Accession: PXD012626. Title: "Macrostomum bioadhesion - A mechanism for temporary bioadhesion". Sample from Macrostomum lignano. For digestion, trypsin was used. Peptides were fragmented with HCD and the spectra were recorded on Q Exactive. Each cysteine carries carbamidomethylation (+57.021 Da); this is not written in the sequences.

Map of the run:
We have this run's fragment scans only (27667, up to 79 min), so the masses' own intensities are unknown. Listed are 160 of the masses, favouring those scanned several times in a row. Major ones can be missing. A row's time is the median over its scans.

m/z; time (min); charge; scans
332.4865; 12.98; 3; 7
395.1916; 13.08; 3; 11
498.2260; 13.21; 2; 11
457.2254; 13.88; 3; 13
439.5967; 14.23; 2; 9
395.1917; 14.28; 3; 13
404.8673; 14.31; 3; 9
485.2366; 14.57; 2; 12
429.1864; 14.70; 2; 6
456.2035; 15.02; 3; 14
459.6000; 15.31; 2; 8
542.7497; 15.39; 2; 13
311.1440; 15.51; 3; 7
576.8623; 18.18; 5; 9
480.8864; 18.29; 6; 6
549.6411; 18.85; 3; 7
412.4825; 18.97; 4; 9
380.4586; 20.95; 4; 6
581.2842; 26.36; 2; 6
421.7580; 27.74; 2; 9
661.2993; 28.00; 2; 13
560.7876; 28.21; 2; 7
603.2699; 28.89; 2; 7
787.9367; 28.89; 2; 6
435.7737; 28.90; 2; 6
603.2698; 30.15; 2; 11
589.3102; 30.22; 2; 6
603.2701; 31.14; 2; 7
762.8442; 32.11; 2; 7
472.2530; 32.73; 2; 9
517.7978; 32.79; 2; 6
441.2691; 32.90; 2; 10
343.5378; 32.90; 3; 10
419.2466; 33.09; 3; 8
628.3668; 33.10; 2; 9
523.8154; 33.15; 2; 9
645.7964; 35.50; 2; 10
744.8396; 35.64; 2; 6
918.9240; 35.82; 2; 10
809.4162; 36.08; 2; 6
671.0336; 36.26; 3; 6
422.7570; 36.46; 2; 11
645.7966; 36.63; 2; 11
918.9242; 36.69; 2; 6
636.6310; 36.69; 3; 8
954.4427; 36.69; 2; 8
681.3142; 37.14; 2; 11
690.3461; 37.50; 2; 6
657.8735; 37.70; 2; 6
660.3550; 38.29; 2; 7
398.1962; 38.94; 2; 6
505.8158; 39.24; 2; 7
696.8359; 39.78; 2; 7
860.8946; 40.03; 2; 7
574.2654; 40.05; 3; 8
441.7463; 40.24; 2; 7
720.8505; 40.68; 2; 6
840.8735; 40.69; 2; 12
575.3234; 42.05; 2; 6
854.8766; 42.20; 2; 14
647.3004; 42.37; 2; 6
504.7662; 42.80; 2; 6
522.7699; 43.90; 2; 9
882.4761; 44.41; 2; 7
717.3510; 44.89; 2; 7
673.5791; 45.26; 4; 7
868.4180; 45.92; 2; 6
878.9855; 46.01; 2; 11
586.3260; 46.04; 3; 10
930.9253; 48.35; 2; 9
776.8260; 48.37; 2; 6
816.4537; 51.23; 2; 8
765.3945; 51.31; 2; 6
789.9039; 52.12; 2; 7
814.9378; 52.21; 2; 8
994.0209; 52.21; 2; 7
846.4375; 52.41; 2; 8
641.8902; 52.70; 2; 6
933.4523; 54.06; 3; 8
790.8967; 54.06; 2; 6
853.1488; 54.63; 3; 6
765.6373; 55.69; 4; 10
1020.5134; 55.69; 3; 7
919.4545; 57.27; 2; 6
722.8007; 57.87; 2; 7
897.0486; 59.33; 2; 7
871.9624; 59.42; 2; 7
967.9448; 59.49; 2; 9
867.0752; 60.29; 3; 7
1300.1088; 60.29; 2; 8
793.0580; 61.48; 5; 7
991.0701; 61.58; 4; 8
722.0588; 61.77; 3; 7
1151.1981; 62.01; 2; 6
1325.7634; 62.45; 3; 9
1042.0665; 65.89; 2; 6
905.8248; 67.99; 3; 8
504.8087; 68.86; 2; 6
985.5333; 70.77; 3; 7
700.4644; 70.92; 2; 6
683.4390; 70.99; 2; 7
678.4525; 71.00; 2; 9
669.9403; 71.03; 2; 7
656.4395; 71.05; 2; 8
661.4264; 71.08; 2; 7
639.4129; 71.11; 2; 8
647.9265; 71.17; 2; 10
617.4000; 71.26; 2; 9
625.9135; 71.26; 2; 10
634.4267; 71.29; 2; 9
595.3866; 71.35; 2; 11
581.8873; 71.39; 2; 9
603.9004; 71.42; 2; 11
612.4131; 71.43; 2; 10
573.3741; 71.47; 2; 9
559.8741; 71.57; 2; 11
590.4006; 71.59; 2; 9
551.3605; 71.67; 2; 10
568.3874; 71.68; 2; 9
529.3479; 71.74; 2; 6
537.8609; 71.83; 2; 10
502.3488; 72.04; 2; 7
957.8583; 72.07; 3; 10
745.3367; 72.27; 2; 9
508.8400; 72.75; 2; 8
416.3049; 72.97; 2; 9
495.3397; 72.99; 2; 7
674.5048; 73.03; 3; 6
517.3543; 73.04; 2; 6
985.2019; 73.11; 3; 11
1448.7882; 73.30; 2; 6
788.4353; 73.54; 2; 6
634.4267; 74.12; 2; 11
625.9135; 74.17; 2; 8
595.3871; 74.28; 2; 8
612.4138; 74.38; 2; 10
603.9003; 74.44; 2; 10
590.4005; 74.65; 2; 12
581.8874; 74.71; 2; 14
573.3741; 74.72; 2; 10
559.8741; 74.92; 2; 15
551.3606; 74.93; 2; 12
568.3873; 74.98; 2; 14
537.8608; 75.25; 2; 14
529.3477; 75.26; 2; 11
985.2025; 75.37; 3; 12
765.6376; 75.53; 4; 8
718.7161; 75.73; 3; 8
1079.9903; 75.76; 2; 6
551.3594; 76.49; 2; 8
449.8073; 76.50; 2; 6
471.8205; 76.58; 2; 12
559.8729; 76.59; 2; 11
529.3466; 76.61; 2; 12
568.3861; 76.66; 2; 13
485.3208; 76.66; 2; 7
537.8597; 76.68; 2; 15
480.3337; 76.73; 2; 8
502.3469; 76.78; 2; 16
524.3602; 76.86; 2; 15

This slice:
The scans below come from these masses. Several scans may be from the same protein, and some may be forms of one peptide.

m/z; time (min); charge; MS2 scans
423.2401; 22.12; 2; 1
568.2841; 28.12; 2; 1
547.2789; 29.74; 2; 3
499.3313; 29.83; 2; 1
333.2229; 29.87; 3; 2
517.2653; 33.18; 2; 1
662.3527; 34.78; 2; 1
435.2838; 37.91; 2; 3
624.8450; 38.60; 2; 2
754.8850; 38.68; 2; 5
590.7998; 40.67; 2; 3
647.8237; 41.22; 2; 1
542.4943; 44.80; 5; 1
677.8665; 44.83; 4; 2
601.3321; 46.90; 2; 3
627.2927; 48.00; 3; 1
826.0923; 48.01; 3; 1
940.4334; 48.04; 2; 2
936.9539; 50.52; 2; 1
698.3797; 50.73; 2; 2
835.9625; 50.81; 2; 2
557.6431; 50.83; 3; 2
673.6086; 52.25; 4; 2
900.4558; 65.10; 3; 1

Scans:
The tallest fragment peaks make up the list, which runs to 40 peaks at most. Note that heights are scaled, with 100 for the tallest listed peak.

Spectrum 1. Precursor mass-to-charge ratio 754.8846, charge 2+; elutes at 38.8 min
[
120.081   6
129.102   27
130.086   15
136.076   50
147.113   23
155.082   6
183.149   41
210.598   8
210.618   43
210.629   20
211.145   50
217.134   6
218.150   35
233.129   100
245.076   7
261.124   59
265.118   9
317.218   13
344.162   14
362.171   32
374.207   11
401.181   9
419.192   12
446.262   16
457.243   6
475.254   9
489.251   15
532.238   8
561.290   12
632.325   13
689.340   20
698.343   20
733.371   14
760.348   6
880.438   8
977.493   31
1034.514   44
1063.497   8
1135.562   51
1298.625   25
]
Sequences that fit:
1) IPYTGPFTADEVAK (very high, 99%)
Assignments: 233.129 = internal-PY-CO, 261.124 = internal-PY, 1135.562 = y11, 211.145 = b2, 136.076 = immonium Y, 1034.514 = y10, 183.149 = a2, 218.150 = y2, 362.171 = internal-PYT, 977.493 = y9, 129.102 = y1-H2O, 1298.625 = y12, 147.113 = y1, 689.340 = y13-H2O^2+, 698.343 = y13^2+, 446.262 = y4, 489.251 = y9^2+, 130.086 = y1-NH3, 344.162 = internal-PYT-H2O, 733.371 = y7, 317.218 = y3, 632.325 = y6, 561.290 = y5, 419.192 = internal-PYTG, 374.207 = b3, 475.254 = b4, 265.118 = internal-YT, 880.438 = y8, 532.238 = internal-PFTAD, 245.076 = internal-DE, 155.082 = internal-GP, 457.243 = b4-H2O, 120.081 = immonium F

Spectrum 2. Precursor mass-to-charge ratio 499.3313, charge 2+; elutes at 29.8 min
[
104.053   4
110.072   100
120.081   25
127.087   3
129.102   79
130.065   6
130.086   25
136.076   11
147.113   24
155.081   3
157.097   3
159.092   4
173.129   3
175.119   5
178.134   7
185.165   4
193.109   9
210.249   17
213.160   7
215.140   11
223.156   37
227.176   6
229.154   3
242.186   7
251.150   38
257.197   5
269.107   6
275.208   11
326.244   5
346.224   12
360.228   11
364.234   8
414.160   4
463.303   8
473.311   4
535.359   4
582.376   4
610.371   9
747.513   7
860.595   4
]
Sequences that fit:
1) HLLVFLKK (very high, 99%)
Assignments: 110.072 = immonium H, 129.102 = y1-H2O, 251.150 = b2, 223.156 = a2, 120.081 = immonium F, 130.086 = y1-NH3, 147.113 = y1, 346.224 = b3-H2O, 360.228 = internal-LVF, 275.208 = y2, 610.371 = b5, 364.234 = b3, 463.303 = b4, 242.186 = internal-LK, 747.513 = y6, 213.160 = internal-LV, 227.176 = internal-LL, 257.197 = y2-H2O, 326.244 = internal-LLV, 535.359 = y4, 473.311 = internal-LLVF, 582.376 = a5, 185.165 = internal-LV-CO, 860.595 = y7

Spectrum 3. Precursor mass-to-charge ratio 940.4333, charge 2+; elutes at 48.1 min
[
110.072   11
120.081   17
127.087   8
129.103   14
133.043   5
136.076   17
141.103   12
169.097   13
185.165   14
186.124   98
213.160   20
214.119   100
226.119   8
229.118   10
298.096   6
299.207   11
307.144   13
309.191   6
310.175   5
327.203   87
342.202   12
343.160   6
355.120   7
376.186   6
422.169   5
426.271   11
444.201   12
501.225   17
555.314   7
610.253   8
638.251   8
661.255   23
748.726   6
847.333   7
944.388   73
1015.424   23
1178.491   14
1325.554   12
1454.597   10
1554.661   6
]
Sequences that fit:
1) NVLVEFYAPWCGHCK (very high, 99%)
Assignments: 214.119 = b2, 186.124 = a2, 327.203 = b3, 944.388 = y7, 1015.424 = y8, 661.255 = y5, 213.160 = internal-VL, 120.081 = immonium F, 136.076 = immonium Y, 501.225 = y4, 185.165 = internal-VL-CO, 1178.491 = y9, 129.103 = y1-H2O, 169.097 = internal-AP, 307.144 = y2, 342.202 = internal-LVE, 141.103 = internal-AP-CO, 1325.554 = y10, 444.201 = y3, 426.271 = b4, 299.207 = a3, 110.072 = immonium H, 1454.597 = y11, 229.118 = internal-VE, 638.251 = internal-PWCGH, 555.314 = b5, 355.120 = internal-CGH, 847.333 = y6, 376.186 = internal-VEF, 309.191 = b3-H2O, 298.096 = internal-HC, 310.175 = b3-NH3, 133.043 = immonium C(cam)

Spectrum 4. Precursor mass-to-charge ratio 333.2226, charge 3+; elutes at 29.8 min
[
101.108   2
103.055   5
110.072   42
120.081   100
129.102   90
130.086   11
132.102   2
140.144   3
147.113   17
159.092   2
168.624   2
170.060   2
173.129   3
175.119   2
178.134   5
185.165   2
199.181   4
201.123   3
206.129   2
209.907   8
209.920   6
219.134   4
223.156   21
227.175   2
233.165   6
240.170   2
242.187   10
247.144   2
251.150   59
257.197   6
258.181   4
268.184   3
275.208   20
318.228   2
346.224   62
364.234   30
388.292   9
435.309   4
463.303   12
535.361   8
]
The same neutral mass as scan 2, at another charge and at about the same time. The peaks in common include that scan's b2, b3, b4, y1, y2 and y4.
Sequences that fit:
1) HLLVFLKK (very high, 99%)
Assignments: 120.081 = immonium F, 129.102 = y1-H2O, 346.224 = b3-H2O, 251.150 = b2, 110.072 = immonium H, 364.234 = b3, 223.156 = a2, 275.208 = y2, 147.113 = y1, 463.303 = b4, 130.086 = y1-NH3, 242.187 = internal-LK, 388.292 = y3, 535.361 = y4, 257.197 = y2-H2O, 258.181 = y2-NH3, 435.309 = a4, 199.181 = internal-LL-CO, 268.184 = y4^2+, 101.108 = immonium K, 227.175 = internal-LL, 247.144 = internal-VF

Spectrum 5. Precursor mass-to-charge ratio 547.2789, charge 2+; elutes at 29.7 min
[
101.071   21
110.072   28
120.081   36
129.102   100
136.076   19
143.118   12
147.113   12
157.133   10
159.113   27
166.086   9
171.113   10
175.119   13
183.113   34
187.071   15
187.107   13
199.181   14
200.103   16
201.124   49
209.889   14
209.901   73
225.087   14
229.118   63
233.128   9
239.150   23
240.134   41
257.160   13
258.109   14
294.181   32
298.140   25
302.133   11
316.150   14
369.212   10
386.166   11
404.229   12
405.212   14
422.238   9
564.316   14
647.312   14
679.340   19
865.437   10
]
Sequences that fit:
1) LDSVDAAQKF (very high, 99%)
Assignments: 229.118 = b2, 201.124 = a2, 120.081 = immonium F, 294.181 = y2, 298.140 = b3-H2O, 101.071 = immonium Q, 679.340 = y6, 258.109 = internal-DAA, 564.316 = y5, 405.212 = y3-NH3, 316.150 = b3, 404.229 = y3-H2O, 386.166 = internal-DAAQ, 302.133 = internal-DSV, 865.437 = y8, 422.238 = y3, 166.086 = y1

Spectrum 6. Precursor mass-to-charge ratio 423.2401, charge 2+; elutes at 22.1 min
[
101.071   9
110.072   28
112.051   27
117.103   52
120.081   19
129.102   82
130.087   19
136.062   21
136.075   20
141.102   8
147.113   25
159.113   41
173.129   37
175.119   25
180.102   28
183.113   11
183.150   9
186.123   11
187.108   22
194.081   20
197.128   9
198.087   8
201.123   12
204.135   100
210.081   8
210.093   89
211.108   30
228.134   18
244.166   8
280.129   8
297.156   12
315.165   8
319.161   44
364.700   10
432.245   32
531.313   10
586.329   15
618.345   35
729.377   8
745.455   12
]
Sequences that fit:
1) VQSVLDGK (very high, 99%)
Assignments: 204.135 = y2, 129.102 = y1-H2O, 319.161 = y3, 618.345 = y6, 432.245 = y4, 211.108 = b2-NH3, 147.113 = y1, 187.108 = y2-NH3, 130.087 = y1-NH3, 228.134 = b2, 297.156 = b3-H2O, 186.123 = y2-H2O, 364.700 = y7-H2O^2+, 531.313 = y5, 101.071 = immonium Q, 315.165 = b3, 729.377 = y7-NH3

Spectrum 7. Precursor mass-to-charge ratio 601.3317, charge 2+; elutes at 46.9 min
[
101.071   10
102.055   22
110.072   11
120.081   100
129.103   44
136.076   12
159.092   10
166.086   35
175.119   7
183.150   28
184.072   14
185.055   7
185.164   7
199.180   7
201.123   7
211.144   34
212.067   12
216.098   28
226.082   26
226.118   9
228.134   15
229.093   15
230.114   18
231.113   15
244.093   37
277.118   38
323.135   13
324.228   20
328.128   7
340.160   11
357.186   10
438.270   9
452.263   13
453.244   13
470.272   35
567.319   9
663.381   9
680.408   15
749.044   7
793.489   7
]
Sequences that fit:
1) NNKLPLINEF (very high, 99%)
Assignments: 120.081 = immonium F, 277.118 = y2-H2O, 244.093 = internal-NE, 470.272 = b4, 166.086 = y1, 211.144 = internal-LP, 216.098 = internal-NE-CO, 183.150 = internal-LP-CO, 226.082 = internal-NE-H2O, 102.055 = immonium E, 324.228 = internal-LPL, 228.134 = internal-IN, 680.408 = b6, 229.093 = b2, 453.244 = b4-NH3, 452.263 = b4-H2O, 212.067 = b2-NH3, 340.160 = b3-NH3, 357.186 = b3, 438.270 = internal-PLIN, 663.381 = b6-NH3, 567.319 = b5, 793.489 = b7

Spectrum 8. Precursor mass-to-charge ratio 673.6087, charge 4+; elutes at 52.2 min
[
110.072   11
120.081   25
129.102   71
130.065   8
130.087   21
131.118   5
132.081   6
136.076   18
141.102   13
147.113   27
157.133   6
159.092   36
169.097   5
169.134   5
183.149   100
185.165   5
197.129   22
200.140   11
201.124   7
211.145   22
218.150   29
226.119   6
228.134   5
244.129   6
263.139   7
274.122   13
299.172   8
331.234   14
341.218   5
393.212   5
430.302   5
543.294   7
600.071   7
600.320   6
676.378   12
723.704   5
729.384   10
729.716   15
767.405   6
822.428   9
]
Sequences that fit:
1) [-17.0265]-QLAPIWDKLGEEYKNHENIVIAK (high, 90%)
Assignments: 129.102 = y1-H2O, 159.092 = immonium W, 218.150 = y2, 147.113 = y1, 197.129 = a2, 130.087 = y1-NH3, 136.076 = immonium Y, 331.234 = y3, 200.140 = y2-H2O, 110.072 = immonium H, 729.384 = y12^2+, 822.428 = y14^2+, 543.294 = internal-IWDK, 201.124 = y2-NH3, 430.302 = y4, 393.212 = b4

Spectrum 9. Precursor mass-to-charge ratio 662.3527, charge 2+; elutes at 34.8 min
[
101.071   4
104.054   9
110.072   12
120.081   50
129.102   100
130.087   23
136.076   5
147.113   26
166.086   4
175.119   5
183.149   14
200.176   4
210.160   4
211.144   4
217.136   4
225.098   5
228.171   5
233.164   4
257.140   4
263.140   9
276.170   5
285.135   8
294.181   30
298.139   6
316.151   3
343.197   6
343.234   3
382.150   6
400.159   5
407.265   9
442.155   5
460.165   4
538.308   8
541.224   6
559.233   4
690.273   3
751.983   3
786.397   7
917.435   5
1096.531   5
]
Sequences that fit:
1) KVDQDTVMLFK (very high, 99%)
Assignments: 129.102 = y1-H2O, 120.081 = immonium F, 294.181 = y2, 147.113 = y1, 130.087 = y1-NH3, 407.265 = y3, 104.054 = immonium M, 285.135 = b5-NH3^2+, 538.308 = y4, 786.397 = b7, 298.139 = internal-DTV-H2O, 343.197 = b3, 917.435 = b8, 276.170 = y2-H2O, 1096.531 = y9, 228.171 = b2, 101.071 = immonium Q, 210.160 = b2-H2O, 211.144 = b2-NH3, 200.176 = a2, 460.165 = internal-DQDT, 316.151 = internal-DTV

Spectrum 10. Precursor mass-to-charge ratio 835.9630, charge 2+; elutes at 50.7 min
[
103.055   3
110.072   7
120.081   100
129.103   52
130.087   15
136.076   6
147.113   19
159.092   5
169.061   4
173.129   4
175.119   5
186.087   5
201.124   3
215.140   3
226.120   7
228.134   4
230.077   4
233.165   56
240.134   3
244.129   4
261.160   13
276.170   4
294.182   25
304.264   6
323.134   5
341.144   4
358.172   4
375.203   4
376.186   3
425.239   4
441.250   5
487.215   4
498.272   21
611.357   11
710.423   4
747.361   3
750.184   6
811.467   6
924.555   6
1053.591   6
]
Sequences that fit:
1) FINDKEITVIGFFK (very high, 99%)
Assignments: 120.081 = immonium F, 233.165 = a2, 129.103 = y1-H2O, 294.182 = y2, 498.272 = y4, 147.113 = y1, 130.087 = y1-NH3, 261.160 = b2, 611.357 = y5, 811.467 = y7, 1053.591 = y9, 924.555 = y8, 441.250 = y3, 375.203 = b3, 244.129 = internal-DK, 230.077 = internal-ND, 710.423 = y6, 358.172 = internal-NDK, 228.134 = internal-IN, 276.170 = y2-H2O, 173.129 = internal-TV-CO, 487.215 = internal-NDKE, 215.140 = internal-IT, 747.361 = b6, 201.124 = internal-TV

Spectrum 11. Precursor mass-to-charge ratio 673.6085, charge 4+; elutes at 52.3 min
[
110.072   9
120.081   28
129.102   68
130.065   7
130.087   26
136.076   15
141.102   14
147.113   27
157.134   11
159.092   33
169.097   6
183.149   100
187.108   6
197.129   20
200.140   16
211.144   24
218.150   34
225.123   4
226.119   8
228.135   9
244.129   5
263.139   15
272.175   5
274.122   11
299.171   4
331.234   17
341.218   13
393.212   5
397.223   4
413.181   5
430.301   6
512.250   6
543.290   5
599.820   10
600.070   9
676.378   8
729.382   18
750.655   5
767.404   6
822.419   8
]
The same precursor as scan 8 and at about the same time. Shared peaks include that scan's b4, y1, y2, y3, y4, y12^2+ and y14^2+.
Sequences that fit:
1) [-17.0265]-QLAPIWDKLGEEYKNHENIVIAK (high, 90%)
Assignments: 129.102 = y1-H2O, 218.150 = y2, 159.092 = immonium W, 147.113 = y1, 130.087 = y1-NH3, 197.129 = a2, 729.382 = y12^2+, 331.234 = y3, 200.140 = y2-H2O, 136.076 = immonium Y, 599.820 = y20^4+, 600.070 = y20^4+ isotope, 110.072 = immonium H, 822.419 = y14^2+, 512.250 = internal-PIWD, 430.301 = y4, 543.290 = internal-IWDK, 393.212 = b4, 397.223 = internal-PIW, 225.123 = b2

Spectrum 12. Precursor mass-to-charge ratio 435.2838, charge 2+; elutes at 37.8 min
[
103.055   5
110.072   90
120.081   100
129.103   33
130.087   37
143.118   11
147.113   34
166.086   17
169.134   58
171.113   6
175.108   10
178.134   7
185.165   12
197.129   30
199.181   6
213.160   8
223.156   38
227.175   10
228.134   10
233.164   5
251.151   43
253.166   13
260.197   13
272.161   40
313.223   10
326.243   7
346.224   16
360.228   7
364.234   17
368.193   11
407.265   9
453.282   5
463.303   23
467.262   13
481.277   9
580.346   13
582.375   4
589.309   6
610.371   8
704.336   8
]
Against scan 4, this peptide measures about 128.09 Da lighter. Recurring here: scan 4's b2, b3, b4 and y1. Shifted by that mass: scan 4's y3 to 260.197 (y2 here), y4 to 407.265 (y3 here).
Sequences that fit:
1) HLLVFLK (very high, 98%)
Assignments: 120.081 = immonium F, 110.072 = immonium H, 251.151 = b2, 223.156 = a2, 130.087 = y1-NH3, 147.113 = y1, 129.103 = y1-H2O, 463.303 = b4, 364.234 = b3, 346.224 = b3-H2O, 260.197 = y2, 185.165 = internal-LV-CO, 227.175 = internal-LL, 407.265 = y3, 213.160 = internal-LV, 610.371 = b5, 360.228 = internal-LVF, 326.243 = internal-LLV, 199.181 = internal-LL-CO, 582.375 = a5

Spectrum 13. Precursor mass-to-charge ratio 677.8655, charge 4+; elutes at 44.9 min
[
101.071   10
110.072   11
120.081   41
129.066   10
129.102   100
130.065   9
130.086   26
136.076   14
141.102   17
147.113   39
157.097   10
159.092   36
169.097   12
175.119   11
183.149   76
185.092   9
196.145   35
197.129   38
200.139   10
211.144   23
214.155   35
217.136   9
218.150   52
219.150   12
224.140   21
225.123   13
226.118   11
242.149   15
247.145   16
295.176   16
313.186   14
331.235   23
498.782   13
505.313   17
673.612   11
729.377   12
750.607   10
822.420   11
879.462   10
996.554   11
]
Against scan 8, the neutral mass is about 17.03 Da heavier. Recurring here: that scan's y1, y2, y3 and y14^2+.
Sequences that fit:
1) QLAPIWDKLGEEYKNHENIVIAK (high, 90%)
Assignments: 129.102 = y1-H2O, 183.149 = internal-PI-CO, 218.150 = y2, 147.113 = y1, 159.092 = immonium W, 214.155 = a2, 130.086 = y1-NH3, 331.235 = y3, 211.144 = internal-PI, 224.140 = b2-H2O, 141.102 = internal-AP-CO, 505.313 = b5-H2O, 295.176 = b3-H2O, 242.149 = b2, 136.076 = immonium Y, 313.186 = b3, 225.123 = b2-NH3, 169.097 = internal-AP, 110.072 = immonium H, 822.420 = y14^2+, 673.612 = parent-NH3^4+, 200.139 = y2-H2O, 101.071 = a1

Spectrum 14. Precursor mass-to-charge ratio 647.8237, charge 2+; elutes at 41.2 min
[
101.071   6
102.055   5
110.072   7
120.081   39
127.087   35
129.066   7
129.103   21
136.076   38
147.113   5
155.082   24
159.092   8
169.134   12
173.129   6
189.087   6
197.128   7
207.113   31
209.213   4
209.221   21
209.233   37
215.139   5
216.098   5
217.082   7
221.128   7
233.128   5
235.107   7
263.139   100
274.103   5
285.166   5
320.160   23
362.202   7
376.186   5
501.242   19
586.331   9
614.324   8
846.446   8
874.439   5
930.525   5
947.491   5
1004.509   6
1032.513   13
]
Sequences that fit:
1) TDGARIPYTGPF (very high, 99%)
Assignments: 263.139 = y2, 120.081 = immonium F, 136.076 = immonium Y, 127.087 = internal-GP-CO, 155.082 = internal-GP, 320.160 = y3, 501.242 = b5, 1032.513 = b10, 586.331 = a6, 846.446 = a8, 614.324 = b6, 217.082 = b2, 129.066 = internal-GA, 1004.509 = a10, 189.087 = a2, 101.071 = internal-GA-CO, 285.166 = internal-GAR, 874.439 = b8, 274.103 = b3

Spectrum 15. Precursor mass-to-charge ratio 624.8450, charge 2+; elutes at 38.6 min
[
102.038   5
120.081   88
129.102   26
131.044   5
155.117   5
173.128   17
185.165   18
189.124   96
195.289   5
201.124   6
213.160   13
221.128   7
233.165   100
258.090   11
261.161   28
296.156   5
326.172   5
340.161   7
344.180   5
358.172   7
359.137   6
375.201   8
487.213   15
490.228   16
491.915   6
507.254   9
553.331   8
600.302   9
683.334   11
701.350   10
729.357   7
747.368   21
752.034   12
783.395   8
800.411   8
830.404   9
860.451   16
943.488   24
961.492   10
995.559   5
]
Relative to scan 10, the neutral mass is about 422.24 Da lighter. Shared peaks include scan 10's b2, b3 and b6. Moved by the same mass: scan 10's y5 to 189.124 (y2 here).
Sequences that fit:
1) FINDKEITVIG (very high, 99%)
Assignments: 233.165 = a2, 189.124 = y2, 120.081 = immonium F, 261.161 = b2, 943.488 = b8-H2O, 747.368 = b6, 185.165 = internal-VI-CO, 173.128 = internal-TV-CO, 490.228 = b4, 860.451 = b7, 487.213 = internal-NDKE, 213.160 = internal-VI, 961.492 = b8, 375.201 = b3, 729.357 = b6-H2O, 358.172 = b3-NH3, 201.124 = internal-TV, 344.180 = internal-EIT, 326.172 = internal-EIT-H2O

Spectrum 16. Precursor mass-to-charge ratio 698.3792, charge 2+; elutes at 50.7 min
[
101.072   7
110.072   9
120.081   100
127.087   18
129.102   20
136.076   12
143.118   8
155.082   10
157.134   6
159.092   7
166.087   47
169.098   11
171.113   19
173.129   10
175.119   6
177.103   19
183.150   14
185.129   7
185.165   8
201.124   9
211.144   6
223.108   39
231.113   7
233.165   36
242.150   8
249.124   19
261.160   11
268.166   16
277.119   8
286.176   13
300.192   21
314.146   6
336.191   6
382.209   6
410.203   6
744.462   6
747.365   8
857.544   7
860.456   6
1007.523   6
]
Against scan 15, the neutral mass is about 147.07 Da heavier. Shared peaks include that scan's b2, b6 and b7. Moved by the same mass: that scan's y2 to 336.191 (y3 here).
Sequences that fit:
1) FINDKEITVIGF (very high, 99%)
Assignments: 120.081 = immonium F, 166.087 = y1, 223.108 = y2, 233.165 = a2, 171.113 = internal-IG, 261.160 = b2, 173.129 = internal-TV-CO, 201.124 = internal-TV, 143.118 = internal-IG-CO, 747.365 = b6, 336.191 = y3, 860.456 = b7

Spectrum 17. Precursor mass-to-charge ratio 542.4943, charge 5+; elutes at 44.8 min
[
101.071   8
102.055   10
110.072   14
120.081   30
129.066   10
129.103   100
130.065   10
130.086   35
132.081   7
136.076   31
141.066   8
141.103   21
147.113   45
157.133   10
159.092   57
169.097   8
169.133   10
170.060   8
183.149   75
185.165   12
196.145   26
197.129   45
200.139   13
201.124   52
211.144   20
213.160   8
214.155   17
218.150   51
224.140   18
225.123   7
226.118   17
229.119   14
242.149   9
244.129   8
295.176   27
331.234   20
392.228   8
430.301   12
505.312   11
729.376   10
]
Same neutral mass as scan 13, in a different charge state and at about the same time. Recurring here: scan 13's b2, y1, y2 and y3.
Sequences that fit:
1) QLAPIWDKLGEEYKNHENIVIAK (high, 90%)
Assignments: 129.103 = y1-H2O, 183.149 = internal-PI-CO, 159.092 = immonium W, 201.124 = y2-NH3, 218.150 = y2, 147.113 = y1, 130.086 = y1-NH3, 136.076 = immonium Y, 295.176 = b3-H2O, 141.103 = internal-AP-CO, 211.144 = internal-PI, 331.234 = y3, 224.140 = b2-H2O, 214.155 = a2, 110.072 = immonium H, 200.139 = y2-H2O, 185.165 = internal-IV-CO, 430.301 = y4, 505.312 = b5-H2O, 729.376 = y18^3+, 102.055 = immonium E, 242.149 = b2, 213.160 = internal-IV, 101.071 = a1, 392.228 = b4-H2O, 169.097 = internal-AP, 244.129 = internal-DK, 225.123 = b2-NH3

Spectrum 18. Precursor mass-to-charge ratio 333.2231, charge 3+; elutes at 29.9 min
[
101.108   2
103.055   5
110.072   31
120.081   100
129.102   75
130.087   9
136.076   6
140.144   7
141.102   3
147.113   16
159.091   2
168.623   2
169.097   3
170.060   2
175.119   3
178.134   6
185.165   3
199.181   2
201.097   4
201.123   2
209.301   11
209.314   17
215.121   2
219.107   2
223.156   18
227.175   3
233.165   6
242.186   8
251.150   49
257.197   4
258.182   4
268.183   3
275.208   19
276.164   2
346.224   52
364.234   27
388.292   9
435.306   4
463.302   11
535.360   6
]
The same neutral mass as scan 2, in a different charge state and at about the same time. Recurring here: scan 2's b2, b3, b4, y1, y2 and y4.
Sequences that fit:
1) HLLVFLKK (very high, 99%)
Assignments: 120.081 = immonium F, 129.102 = y1-H2O, 346.224 = b3-H2O, 251.150 = b2, 110.072 = immonium H, 364.234 = b3, 275.208 = y2, 223.156 = a2, 147.113 = y1, 463.302 = b4, 130.087 = y1-NH3, 388.292 = y3, 242.186 = internal-LK, 535.360 = y4, 257.197 = y2-H2O, 258.182 = y2-NH3, 435.306 = a4, 268.183 = y4^2+, 227.175 = internal-LL, 101.108 = immonium K, 199.181 = internal-LL-CO

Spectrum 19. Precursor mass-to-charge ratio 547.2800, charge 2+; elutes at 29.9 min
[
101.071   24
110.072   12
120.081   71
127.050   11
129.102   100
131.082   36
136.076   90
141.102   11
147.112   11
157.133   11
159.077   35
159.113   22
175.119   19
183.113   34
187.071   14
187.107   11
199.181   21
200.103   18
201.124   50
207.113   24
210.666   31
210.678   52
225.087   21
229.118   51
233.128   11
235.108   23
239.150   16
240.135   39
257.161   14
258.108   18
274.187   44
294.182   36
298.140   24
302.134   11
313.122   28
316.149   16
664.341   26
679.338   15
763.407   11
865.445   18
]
Same precursor as scan 5 and at about the same time. The peaks in common include scan 5's b2, b3, y2, y6 and y8.
Sequences that fit:
1) LDSVDAAQKF (moderate, 65%)
Assignments: 120.081 = immonium F, 229.118 = b2, 201.124 = a2, 294.182 = y2, 101.071 = immonium Q, 298.140 = b3-H2O, 865.445 = y8, 258.108 = internal-DAA, 316.149 = b3, 679.338 = y6, 302.134 = internal-DSV

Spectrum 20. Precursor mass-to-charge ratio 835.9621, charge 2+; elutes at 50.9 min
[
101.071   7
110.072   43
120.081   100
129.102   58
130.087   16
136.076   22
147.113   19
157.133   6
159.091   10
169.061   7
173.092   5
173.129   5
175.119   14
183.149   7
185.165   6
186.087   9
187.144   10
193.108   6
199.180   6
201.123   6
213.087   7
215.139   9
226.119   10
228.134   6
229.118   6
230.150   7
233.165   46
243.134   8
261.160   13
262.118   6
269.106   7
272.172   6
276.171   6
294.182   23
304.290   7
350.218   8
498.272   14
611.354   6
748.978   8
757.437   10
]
The same precursor as scan 10 and at about the same time. The peaks in common include scan 10's b2, y1, y2, y4 and y5.
Sequences that fit:
1) FINDKEITVIGFFK (high, 90%)
Assignments: 120.081 = immonium F, 129.102 = y1-H2O, 233.165 = a2, 294.182 = y2, 147.113 = y1, 130.087 = y1-NH3, 498.272 = y4, 261.160 = b2, 187.144 = internal-IT-CO, 215.139 = internal-IT, 243.134 = internal-EI, 228.134 = internal-IN, 201.123 = internal-TV, 276.171 = y2-H2O, 611.354 = y5, 173.129 = internal-TV-CO

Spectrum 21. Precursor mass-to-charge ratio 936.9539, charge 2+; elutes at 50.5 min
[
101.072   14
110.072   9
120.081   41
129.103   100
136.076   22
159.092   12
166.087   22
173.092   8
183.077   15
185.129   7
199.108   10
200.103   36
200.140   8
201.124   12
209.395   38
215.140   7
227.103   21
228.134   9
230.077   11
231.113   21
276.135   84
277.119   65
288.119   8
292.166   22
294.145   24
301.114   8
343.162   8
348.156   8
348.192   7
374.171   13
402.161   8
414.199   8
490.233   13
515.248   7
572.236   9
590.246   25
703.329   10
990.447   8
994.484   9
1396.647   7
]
Sequences that fit:
1) YKPEFTDITADNLAQF (high, 90%)
Assignments: 276.135 = y2-H2O, 277.119 = y2-NH3, 120.081 = immonium F, 590.246 = internal-PEFTD, 294.145 = y2, 136.076 = immonium Y, 166.087 = y1, 292.166 = b2, 101.072 = immonium Q, 374.171 = internal-PEF, 703.329 = internal-PEFTDI, 994.484 = b8, 414.199 = internal-ADNL, 348.156 = y3-NH3, 343.162 = internal-DNL, 288.119 = internal-TAD, 301.114 = internal-ADN, 402.161 = internal-TADN

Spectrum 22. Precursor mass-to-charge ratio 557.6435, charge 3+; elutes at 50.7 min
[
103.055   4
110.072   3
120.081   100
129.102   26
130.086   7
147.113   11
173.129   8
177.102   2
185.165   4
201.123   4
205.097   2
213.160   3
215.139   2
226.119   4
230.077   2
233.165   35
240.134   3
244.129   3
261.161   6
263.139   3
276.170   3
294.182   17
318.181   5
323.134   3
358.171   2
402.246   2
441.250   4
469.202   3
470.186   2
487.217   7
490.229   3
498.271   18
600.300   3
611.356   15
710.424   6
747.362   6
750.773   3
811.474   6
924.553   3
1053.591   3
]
The same neutral mass as scan 20, at another charge and at about the same time. Shared peaks include that scan's b2, y1, y2, y4 and y5.
Sequences that fit:
1) FINDKEITVIGFFK (very high, 99%)
Assignments: 120.081 = immonium F, 233.165 = a2, 129.102 = y1-H2O, 498.271 = y4, 294.182 = y2, 611.356 = y5, 147.113 = y1, 173.129 = internal-TV-CO, 130.086 = y1-NH3, 487.217 = internal-NDKE, 261.161 = b2, 747.362 = b6, 710.424 = y6, 811.474 = y7, 318.181 = internal-IGF, 201.123 = internal-TV, 441.250 = y3, 185.165 = internal-VI-CO, 924.553 = y8, 244.129 = internal-DK, 276.170 = y2-H2O, 1053.591 = y9, 213.160 = internal-VI, 490.229 = b4, 230.077 = internal-ND, 215.139 = internal-IT, 205.097 = internal-GF, 358.171 = internal-NDK, 177.102 = internal-GF-CO

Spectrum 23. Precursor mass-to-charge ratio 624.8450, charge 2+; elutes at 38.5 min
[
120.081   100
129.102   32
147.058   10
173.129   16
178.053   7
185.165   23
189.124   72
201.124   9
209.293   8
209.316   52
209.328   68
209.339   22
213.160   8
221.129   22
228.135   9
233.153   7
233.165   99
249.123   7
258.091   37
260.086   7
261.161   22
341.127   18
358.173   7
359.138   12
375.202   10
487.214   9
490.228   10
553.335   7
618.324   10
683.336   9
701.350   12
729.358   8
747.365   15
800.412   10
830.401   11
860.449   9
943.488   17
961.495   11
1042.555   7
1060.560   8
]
The same precursor as scan 15 and at about the same time. Recurring here: scan 15's b2, b3, b4, b6, b7, b8 and y2.
Sequences that fit:
1) FINDKEITVIG (very high, 99%)
Assignments: 120.081 = immonium F, 233.165 = a2, 189.124 = y2, 185.165 = internal-VI-CO, 261.161 = b2, 943.488 = b8-H2O, 173.129 = internal-TV-CO, 747.365 = b6, 961.495 = b8, 375.202 = b3, 618.324 = b5, 490.228 = b4, 201.124 = internal-TV, 228.135 = internal-IN, 860.449 = b7, 487.214 = internal-NDKE, 1060.560 = b9, 729.358 = b6-H2O, 213.160 = internal-VI, 1042.555 = b9-H2O, 358.173 = b3-NH3

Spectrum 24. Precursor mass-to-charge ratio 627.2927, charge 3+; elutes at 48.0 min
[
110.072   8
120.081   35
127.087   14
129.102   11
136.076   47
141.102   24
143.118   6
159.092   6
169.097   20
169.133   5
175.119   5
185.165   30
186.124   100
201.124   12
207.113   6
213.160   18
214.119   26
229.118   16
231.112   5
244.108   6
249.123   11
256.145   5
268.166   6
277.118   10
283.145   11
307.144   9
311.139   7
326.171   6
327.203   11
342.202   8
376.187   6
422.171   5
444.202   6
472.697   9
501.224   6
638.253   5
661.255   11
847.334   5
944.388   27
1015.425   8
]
Same neutral mass as scan 3, in a different charge state and at about the same time. Recurring here: scan 3's b3, y2, y3, y4, y5, y6, y7 and y8.
Sequences that fit:
1) NVLVEFYAPWCGHCK (very high, 99%)
Assignments: 186.124 = a2, 136.076 = immonium Y, 120.081 = immonium F, 185.165 = internal-VL-CO, 944.388 = y7, 214.119 = b2, 141.102 = internal-AP-CO, 169.097 = internal-AP, 213.160 = internal-VL, 229.118 = internal-VE, 201.124 = internal-VE-CO, 249.123 = internal-EF-CO, 283.145 = internal-FY-CO, 661.255 = y5, 129.102 = y1-H2O, 327.203 = b3, 277.118 = internal-EF, 307.144 = y2, 472.697 = y7^2+, 1015.425 = y8, 110.072 = immonium H, 342.202 = internal-LVE, 311.139 = internal-FY, 501.224 = y4, 159.092 = immonium W, 376.187 = internal-VEF, 444.202 = y3, 847.334 = y6, 638.253 = internal-PWCGH

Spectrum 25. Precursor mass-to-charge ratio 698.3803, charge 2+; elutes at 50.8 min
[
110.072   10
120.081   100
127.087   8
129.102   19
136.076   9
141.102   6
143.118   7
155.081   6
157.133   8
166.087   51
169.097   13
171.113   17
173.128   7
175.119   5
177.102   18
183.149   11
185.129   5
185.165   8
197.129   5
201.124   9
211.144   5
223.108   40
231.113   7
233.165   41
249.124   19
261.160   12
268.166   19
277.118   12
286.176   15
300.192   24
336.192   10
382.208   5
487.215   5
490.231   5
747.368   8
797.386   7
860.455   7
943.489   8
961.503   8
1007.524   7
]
The same precursor as scan 16 and at about the same time. Shared peaks include scan 16's b2, b6, b7, y1, y2 and y3.
Sequences that fit:
1) FINDKEITVIGF (very high, 99%)
Assignments: 120.081 = immonium F, 166.087 = y1, 233.165 = a2, 223.108 = y2, 171.113 = internal-IG, 261.160 = b2, 336.192 = y3, 201.124 = internal-TV, 943.489 = b8-H2O, 961.503 = b8, 747.368 = b6, 143.118 = internal-IG-CO, 173.128 = internal-TV-CO, 860.455 = b7, 487.215 = internal-NDKE, 490.231 = b4

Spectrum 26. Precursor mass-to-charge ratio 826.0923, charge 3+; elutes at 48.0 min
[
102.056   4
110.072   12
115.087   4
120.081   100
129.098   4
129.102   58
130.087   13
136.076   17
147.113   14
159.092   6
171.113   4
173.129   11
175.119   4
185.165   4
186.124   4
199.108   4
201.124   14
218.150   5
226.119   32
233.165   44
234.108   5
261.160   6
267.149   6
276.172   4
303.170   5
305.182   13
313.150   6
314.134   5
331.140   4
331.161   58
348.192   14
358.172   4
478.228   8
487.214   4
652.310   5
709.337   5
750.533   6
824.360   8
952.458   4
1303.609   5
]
Relative to scan 10, this peptide measures about 805.34 Da heavier. Recurring here: that scan's b2 and y1. Shifted by that mass: scan 10's y4 to 1303.609 (y12 here).
Sequences that fit:
1) FINDKEITVIGFFKDTTSDSAK (high, 90%)
Assignments: 120.081 = immonium F, 129.102 = y1-H2O, 233.165 = a2, 147.113 = y1, 201.124 = y2-NH3, 130.087 = y1-NH3, 305.182 = y3, 824.360 = y8, 261.160 = b2, 709.337 = y7, 218.150 = y2, 652.310 = y12^2+, 1303.609 = y12, 952.458 = y9, 171.113 = internal-IG, 276.172 = internal-FK, 102.056 = immonium E, 358.172 = b3-NH3, 487.214 = internal-NDKE

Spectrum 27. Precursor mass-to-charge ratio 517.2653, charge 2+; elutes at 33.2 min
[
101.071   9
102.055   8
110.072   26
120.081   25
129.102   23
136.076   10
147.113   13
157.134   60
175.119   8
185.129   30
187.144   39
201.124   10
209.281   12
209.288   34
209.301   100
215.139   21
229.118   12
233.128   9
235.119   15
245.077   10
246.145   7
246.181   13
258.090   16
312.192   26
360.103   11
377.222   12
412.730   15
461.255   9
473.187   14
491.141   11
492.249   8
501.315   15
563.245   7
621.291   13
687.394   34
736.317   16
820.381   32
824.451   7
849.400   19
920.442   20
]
Sequences that fit:
1) IALDEDMVK (very high, 99%)
Assignments: 157.134 = a2, 185.129 = b2, 129.102 = y1-H2O, 920.442 = y8, 849.400 = y7, 736.317 = y6, 473.187 = internal-LDED, 246.181 = y2, 147.113 = y1, 621.291 = y5, 377.222 = y3, 360.103 = internal-DED, 491.141 = internal-DEDM, 492.249 = y4, 102.055 = immonium E

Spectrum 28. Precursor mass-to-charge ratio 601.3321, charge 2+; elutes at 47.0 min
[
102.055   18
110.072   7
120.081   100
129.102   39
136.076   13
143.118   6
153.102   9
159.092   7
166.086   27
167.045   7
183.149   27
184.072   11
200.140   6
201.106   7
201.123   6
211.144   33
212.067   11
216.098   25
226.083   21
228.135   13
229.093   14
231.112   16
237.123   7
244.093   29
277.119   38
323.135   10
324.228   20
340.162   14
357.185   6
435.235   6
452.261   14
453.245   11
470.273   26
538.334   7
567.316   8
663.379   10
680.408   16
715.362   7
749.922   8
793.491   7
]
The same precursor as scan 7 and at about the same time. The peaks in common include scan 7's b2, b3, b4, b5, b6, b7 and y1.
Sequences that fit:
1) NNKLPLINEF (very high, 99%)
Assignments: 120.081 = immonium F, 277.119 = y2-H2O, 211.144 = internal-LP, 244.093 = internal-NE, 183.149 = internal-LP-CO, 166.086 = y1, 470.273 = b4, 216.098 = internal-NE-CO, 226.083 = internal-NE-H2O, 324.228 = internal-LPL, 102.055 = immonium E, 680.408 = b6, 229.093 = b2, 340.162 = b3-NH3, 452.261 = b4-H2O, 228.135 = internal-IN, 453.245 = b4-NH3, 212.067 = b2-NH3, 663.379 = b6-NH3, 567.316 = b5, 793.491 = b7, 715.362 = y6-NH3, 357.185 = b3, 200.140 = internal-IN-CO

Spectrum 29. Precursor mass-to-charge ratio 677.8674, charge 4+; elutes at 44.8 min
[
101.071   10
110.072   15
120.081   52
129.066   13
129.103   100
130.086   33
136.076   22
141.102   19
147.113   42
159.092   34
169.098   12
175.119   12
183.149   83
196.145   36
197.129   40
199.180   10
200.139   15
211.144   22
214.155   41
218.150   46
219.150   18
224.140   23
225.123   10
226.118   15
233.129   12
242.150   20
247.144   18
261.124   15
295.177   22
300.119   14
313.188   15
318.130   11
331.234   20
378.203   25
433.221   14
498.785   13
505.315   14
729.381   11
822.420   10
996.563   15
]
Same neutral mass as scan 17, at another charge and at about the same time. Shared peaks include scan 17's b2, y1, y2 and y3.
Sequences that fit:
1) QLAPIWDKLGEEYKNHENIVIAK (high, 90%)
Assignments: 129.103 = y1-H2O, 218.150 = y2, 147.113 = y1, 214.155 = a2, 159.092 = immonium W, 130.086 = y1-NH3, 224.140 = b2-H2O, 136.076 = immonium Y, 295.177 = b3-H2O, 331.234 = y3, 242.150 = b2, 313.188 = b3, 200.139 = y2-H2O, 110.072 = immonium H, 505.315 = b5-H2O, 822.420 = y14^2+, 101.071 = a1, 225.123 = b2-NH3

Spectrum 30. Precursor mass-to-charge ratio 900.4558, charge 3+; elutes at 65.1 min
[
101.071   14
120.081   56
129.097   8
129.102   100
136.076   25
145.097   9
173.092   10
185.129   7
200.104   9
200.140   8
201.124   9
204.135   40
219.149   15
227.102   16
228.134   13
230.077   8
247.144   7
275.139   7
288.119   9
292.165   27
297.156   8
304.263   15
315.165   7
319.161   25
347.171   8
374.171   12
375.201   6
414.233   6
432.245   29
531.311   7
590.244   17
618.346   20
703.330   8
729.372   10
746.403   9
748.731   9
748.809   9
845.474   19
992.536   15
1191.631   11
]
Relative to scan 6, the neutral mass is about 1853.88 Da heavier. The peaks in common include that scan's y2, y3, y4, y5 and y6.
Sequences that fit:
1) YKPEFTDITADNLAQFVQSVLDGK (high, 90%)
Assignments: 129.102 = y1-H2O, 120.081 = immonium F, 204.135 = y2, 432.245 = y4, 292.165 = b2, 136.076 = immonium Y, 319.161 = y3, 618.346 = y6, 845.474 = y8, 590.244 = internal-PEFTD, 227.102 = internal-PE, 219.149 = internal-FV-CO, 992.536 = y9, 101.071 = immonium Q, 228.134 = internal-NL, 374.171 = internal-PEF, 1191.631 = y11, 729.372 = y7-NH3, 173.092 = internal-TA, 746.403 = y7, 288.119 = internal-TAD, 200.104 = internal-AQ, 145.097 = internal-TA-CO, 200.140 = internal-NL-CO, 230.077 = internal-DN, 347.171 = internal-AQF, 297.156 = internal-VQS-H2O, 703.330 = internal-PEFTDI, 531.311 = y5, 247.144 = internal-FV, 275.139 = b2-NH3, 315.165 = internal-VQS, 185.129 = internal-LA, 375.201 = internal-QFV, 414.233 = y4-H2O

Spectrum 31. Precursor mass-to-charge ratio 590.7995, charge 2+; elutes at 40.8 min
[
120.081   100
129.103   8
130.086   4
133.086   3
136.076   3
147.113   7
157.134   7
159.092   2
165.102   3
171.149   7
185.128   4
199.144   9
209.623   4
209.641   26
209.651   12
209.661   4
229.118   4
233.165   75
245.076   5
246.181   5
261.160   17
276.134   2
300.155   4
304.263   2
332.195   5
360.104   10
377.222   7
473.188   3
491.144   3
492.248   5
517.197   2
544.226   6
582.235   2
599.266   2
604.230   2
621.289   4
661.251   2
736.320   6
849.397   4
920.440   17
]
Against scan 27, this peptide measures about 147.07 Da heavier. Shared peaks include scan 27's y1, y2, y3, y4, y5, y6, y7 and y8. Moved by the same mass: that scan's b2 to 332.195 (b3 here).
Sequences that fit:
1) FIALDEDMVK (very high, 99%)
Assignments: 120.081 = immonium F, 233.165 = a2, 261.160 = b2, 920.440 = y8, 360.104 = internal-DED, 129.103 = y1-H2O, 157.134 = internal-IA-CO, 147.113 = y1, 377.222 = y3, 736.320 = y6, 246.181 = y2, 332.195 = b3, 245.076 = internal-DE, 492.248 = y4, 621.289 = y5, 185.128 = internal-IA, 849.397 = y7, 300.155 = internal-ALD, 229.118 = internal-LD, 130.086 = y1-NH3, 473.188 = internal-LDED, 491.144 = internal-DEDM

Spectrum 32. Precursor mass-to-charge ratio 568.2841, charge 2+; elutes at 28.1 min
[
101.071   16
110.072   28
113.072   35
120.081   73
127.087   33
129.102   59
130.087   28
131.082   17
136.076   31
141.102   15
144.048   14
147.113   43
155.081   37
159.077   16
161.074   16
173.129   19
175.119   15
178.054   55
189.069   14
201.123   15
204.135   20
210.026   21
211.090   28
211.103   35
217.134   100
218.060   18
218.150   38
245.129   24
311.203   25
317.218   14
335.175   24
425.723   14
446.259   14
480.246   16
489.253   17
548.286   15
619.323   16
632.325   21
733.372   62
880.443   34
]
Relative to scan 1, the neutral mass is about 373.20 Da lighter. Recurring here: that scan's y1, y2, y3, y4, y6, y7, y8 and y9^2+.
Sequences that fit:
1) TGPFTADEVAK (very high, 99%)
Assignments: 120.081 = immonium F, 733.372 = y7, 129.102 = y1-H2O, 147.113 = y1, 218.150 = y2, 880.443 = y8, 130.087 = y1-NH3, 632.325 = y6, 131.082 = a2, 489.253 = y9^2+, 480.246 = y9-H2O^2+, 159.077 = b2, 201.123 = y2-NH3, 317.218 = y3, 446.259 = y4

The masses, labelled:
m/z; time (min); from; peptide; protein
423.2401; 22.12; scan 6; VQSVLDGK; Protein disulfide-isomerase (A0A1I8HRX2)
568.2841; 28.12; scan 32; TGPFTADEVAK; Protein disulfide-isomerase (A0A1I8HRX2)
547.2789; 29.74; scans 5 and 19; LDSVDAAQKF; Protein disulfide-isomerase (A0A1I8HRX2)
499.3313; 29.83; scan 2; HLLVFLKK; Protein disulfide-isomerase (A0A1I8HRX2)
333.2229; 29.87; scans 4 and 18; HLLVFLKK; Protein disulfide-isomerase (A0A1I8HRX2)
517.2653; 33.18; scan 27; IALDEDMVK; Protein disulfide-isomerase (A0A1I8HRX2)
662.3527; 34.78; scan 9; KVDQDTVMLFK; Protein disulfide-isomerase (A0A1I8HRX2)
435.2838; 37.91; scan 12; HLLVFLK; Protein disulfide-isomerase (A0A1I8HRX2)
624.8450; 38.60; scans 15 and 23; FINDKEITVIG; Protein disulfide-isomerase (A0A1I8HRX2)
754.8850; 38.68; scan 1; IPYTGPFTADEVAK; Protein disulfide-isomerase (A0A1I8HRX2)
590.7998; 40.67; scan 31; FIALDEDMVK; Protein disulfide-isomerase (A0A1I8HRX2)
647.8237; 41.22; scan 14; TDGARIPYTGPF; Protein disulfide-isomerase (A0A1I8HRX2)
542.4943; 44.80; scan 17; QLAPIWDKLGEEYKNHENIVIAK; Protein disulfide-isomerase (A0A1I8HRX2)
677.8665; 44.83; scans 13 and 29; QLAPIWDKLGEEYKNHENIVIAK; Protein disulfide-isomerase (A0A1I8HRX2)
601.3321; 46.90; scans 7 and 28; NNKLPLINEF; Protein disulfide-isomerase (A0A1I8HRX2)
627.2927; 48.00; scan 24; NVLVEFYAPWCGHCK; Protein disulfide-isomerase (A0A1I8HRX2)
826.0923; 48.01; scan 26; FINDKEITVIGFFKDTTSDSAK; Protein disulfide-isomerase (A0A1I8HRX2)
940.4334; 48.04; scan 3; NVLVEFYAPWCGHCK; Protein disulfide-isomerase (A0A1I8HRX2)
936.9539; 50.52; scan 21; YKPEFTDITADNLAQF; Protein disulfide-isomerase (A0A1I8HRX2)
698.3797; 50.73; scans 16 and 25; FINDKEITVIGF; Protein disulfide-isomerase (A0A1I8HRX2)
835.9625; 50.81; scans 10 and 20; FINDKEITVIGFFK; Protein disulfide-isomerase (A0A1I8HRX2)
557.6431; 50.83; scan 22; FINDKEITVIGFFK; Protein disulfide-isomerase (A0A1I8HRX2)
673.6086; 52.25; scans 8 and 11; [-17.0265]-QLAPIWDKLGEEYKNHENIVIAK; Protein disulfide-isomerase (A0A1I8HRX2)
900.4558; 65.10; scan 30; YKPEFTDITADNLAQFVQSVLDGK; Protein disulfide-isomerase (A0A1I8HRX2)

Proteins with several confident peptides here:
- Scans 1, 2, 3, 4, 5, 6, 7, 8, 9, 10, 11, 12, 13, 14, 15, 16, 17, 18, 20, 21, 22, 23, 24, 25, 26, 27, 28, 29, 30, 31 and 32: 19 peptides of Protein disulfide-isomerase (A0A1I8HRX2). These scans cover residues 139-169, 197-207, 209-227, 231-240, 256-263, 318-351 and 388-425 of its 493 residues. Scan 19 may belong here too.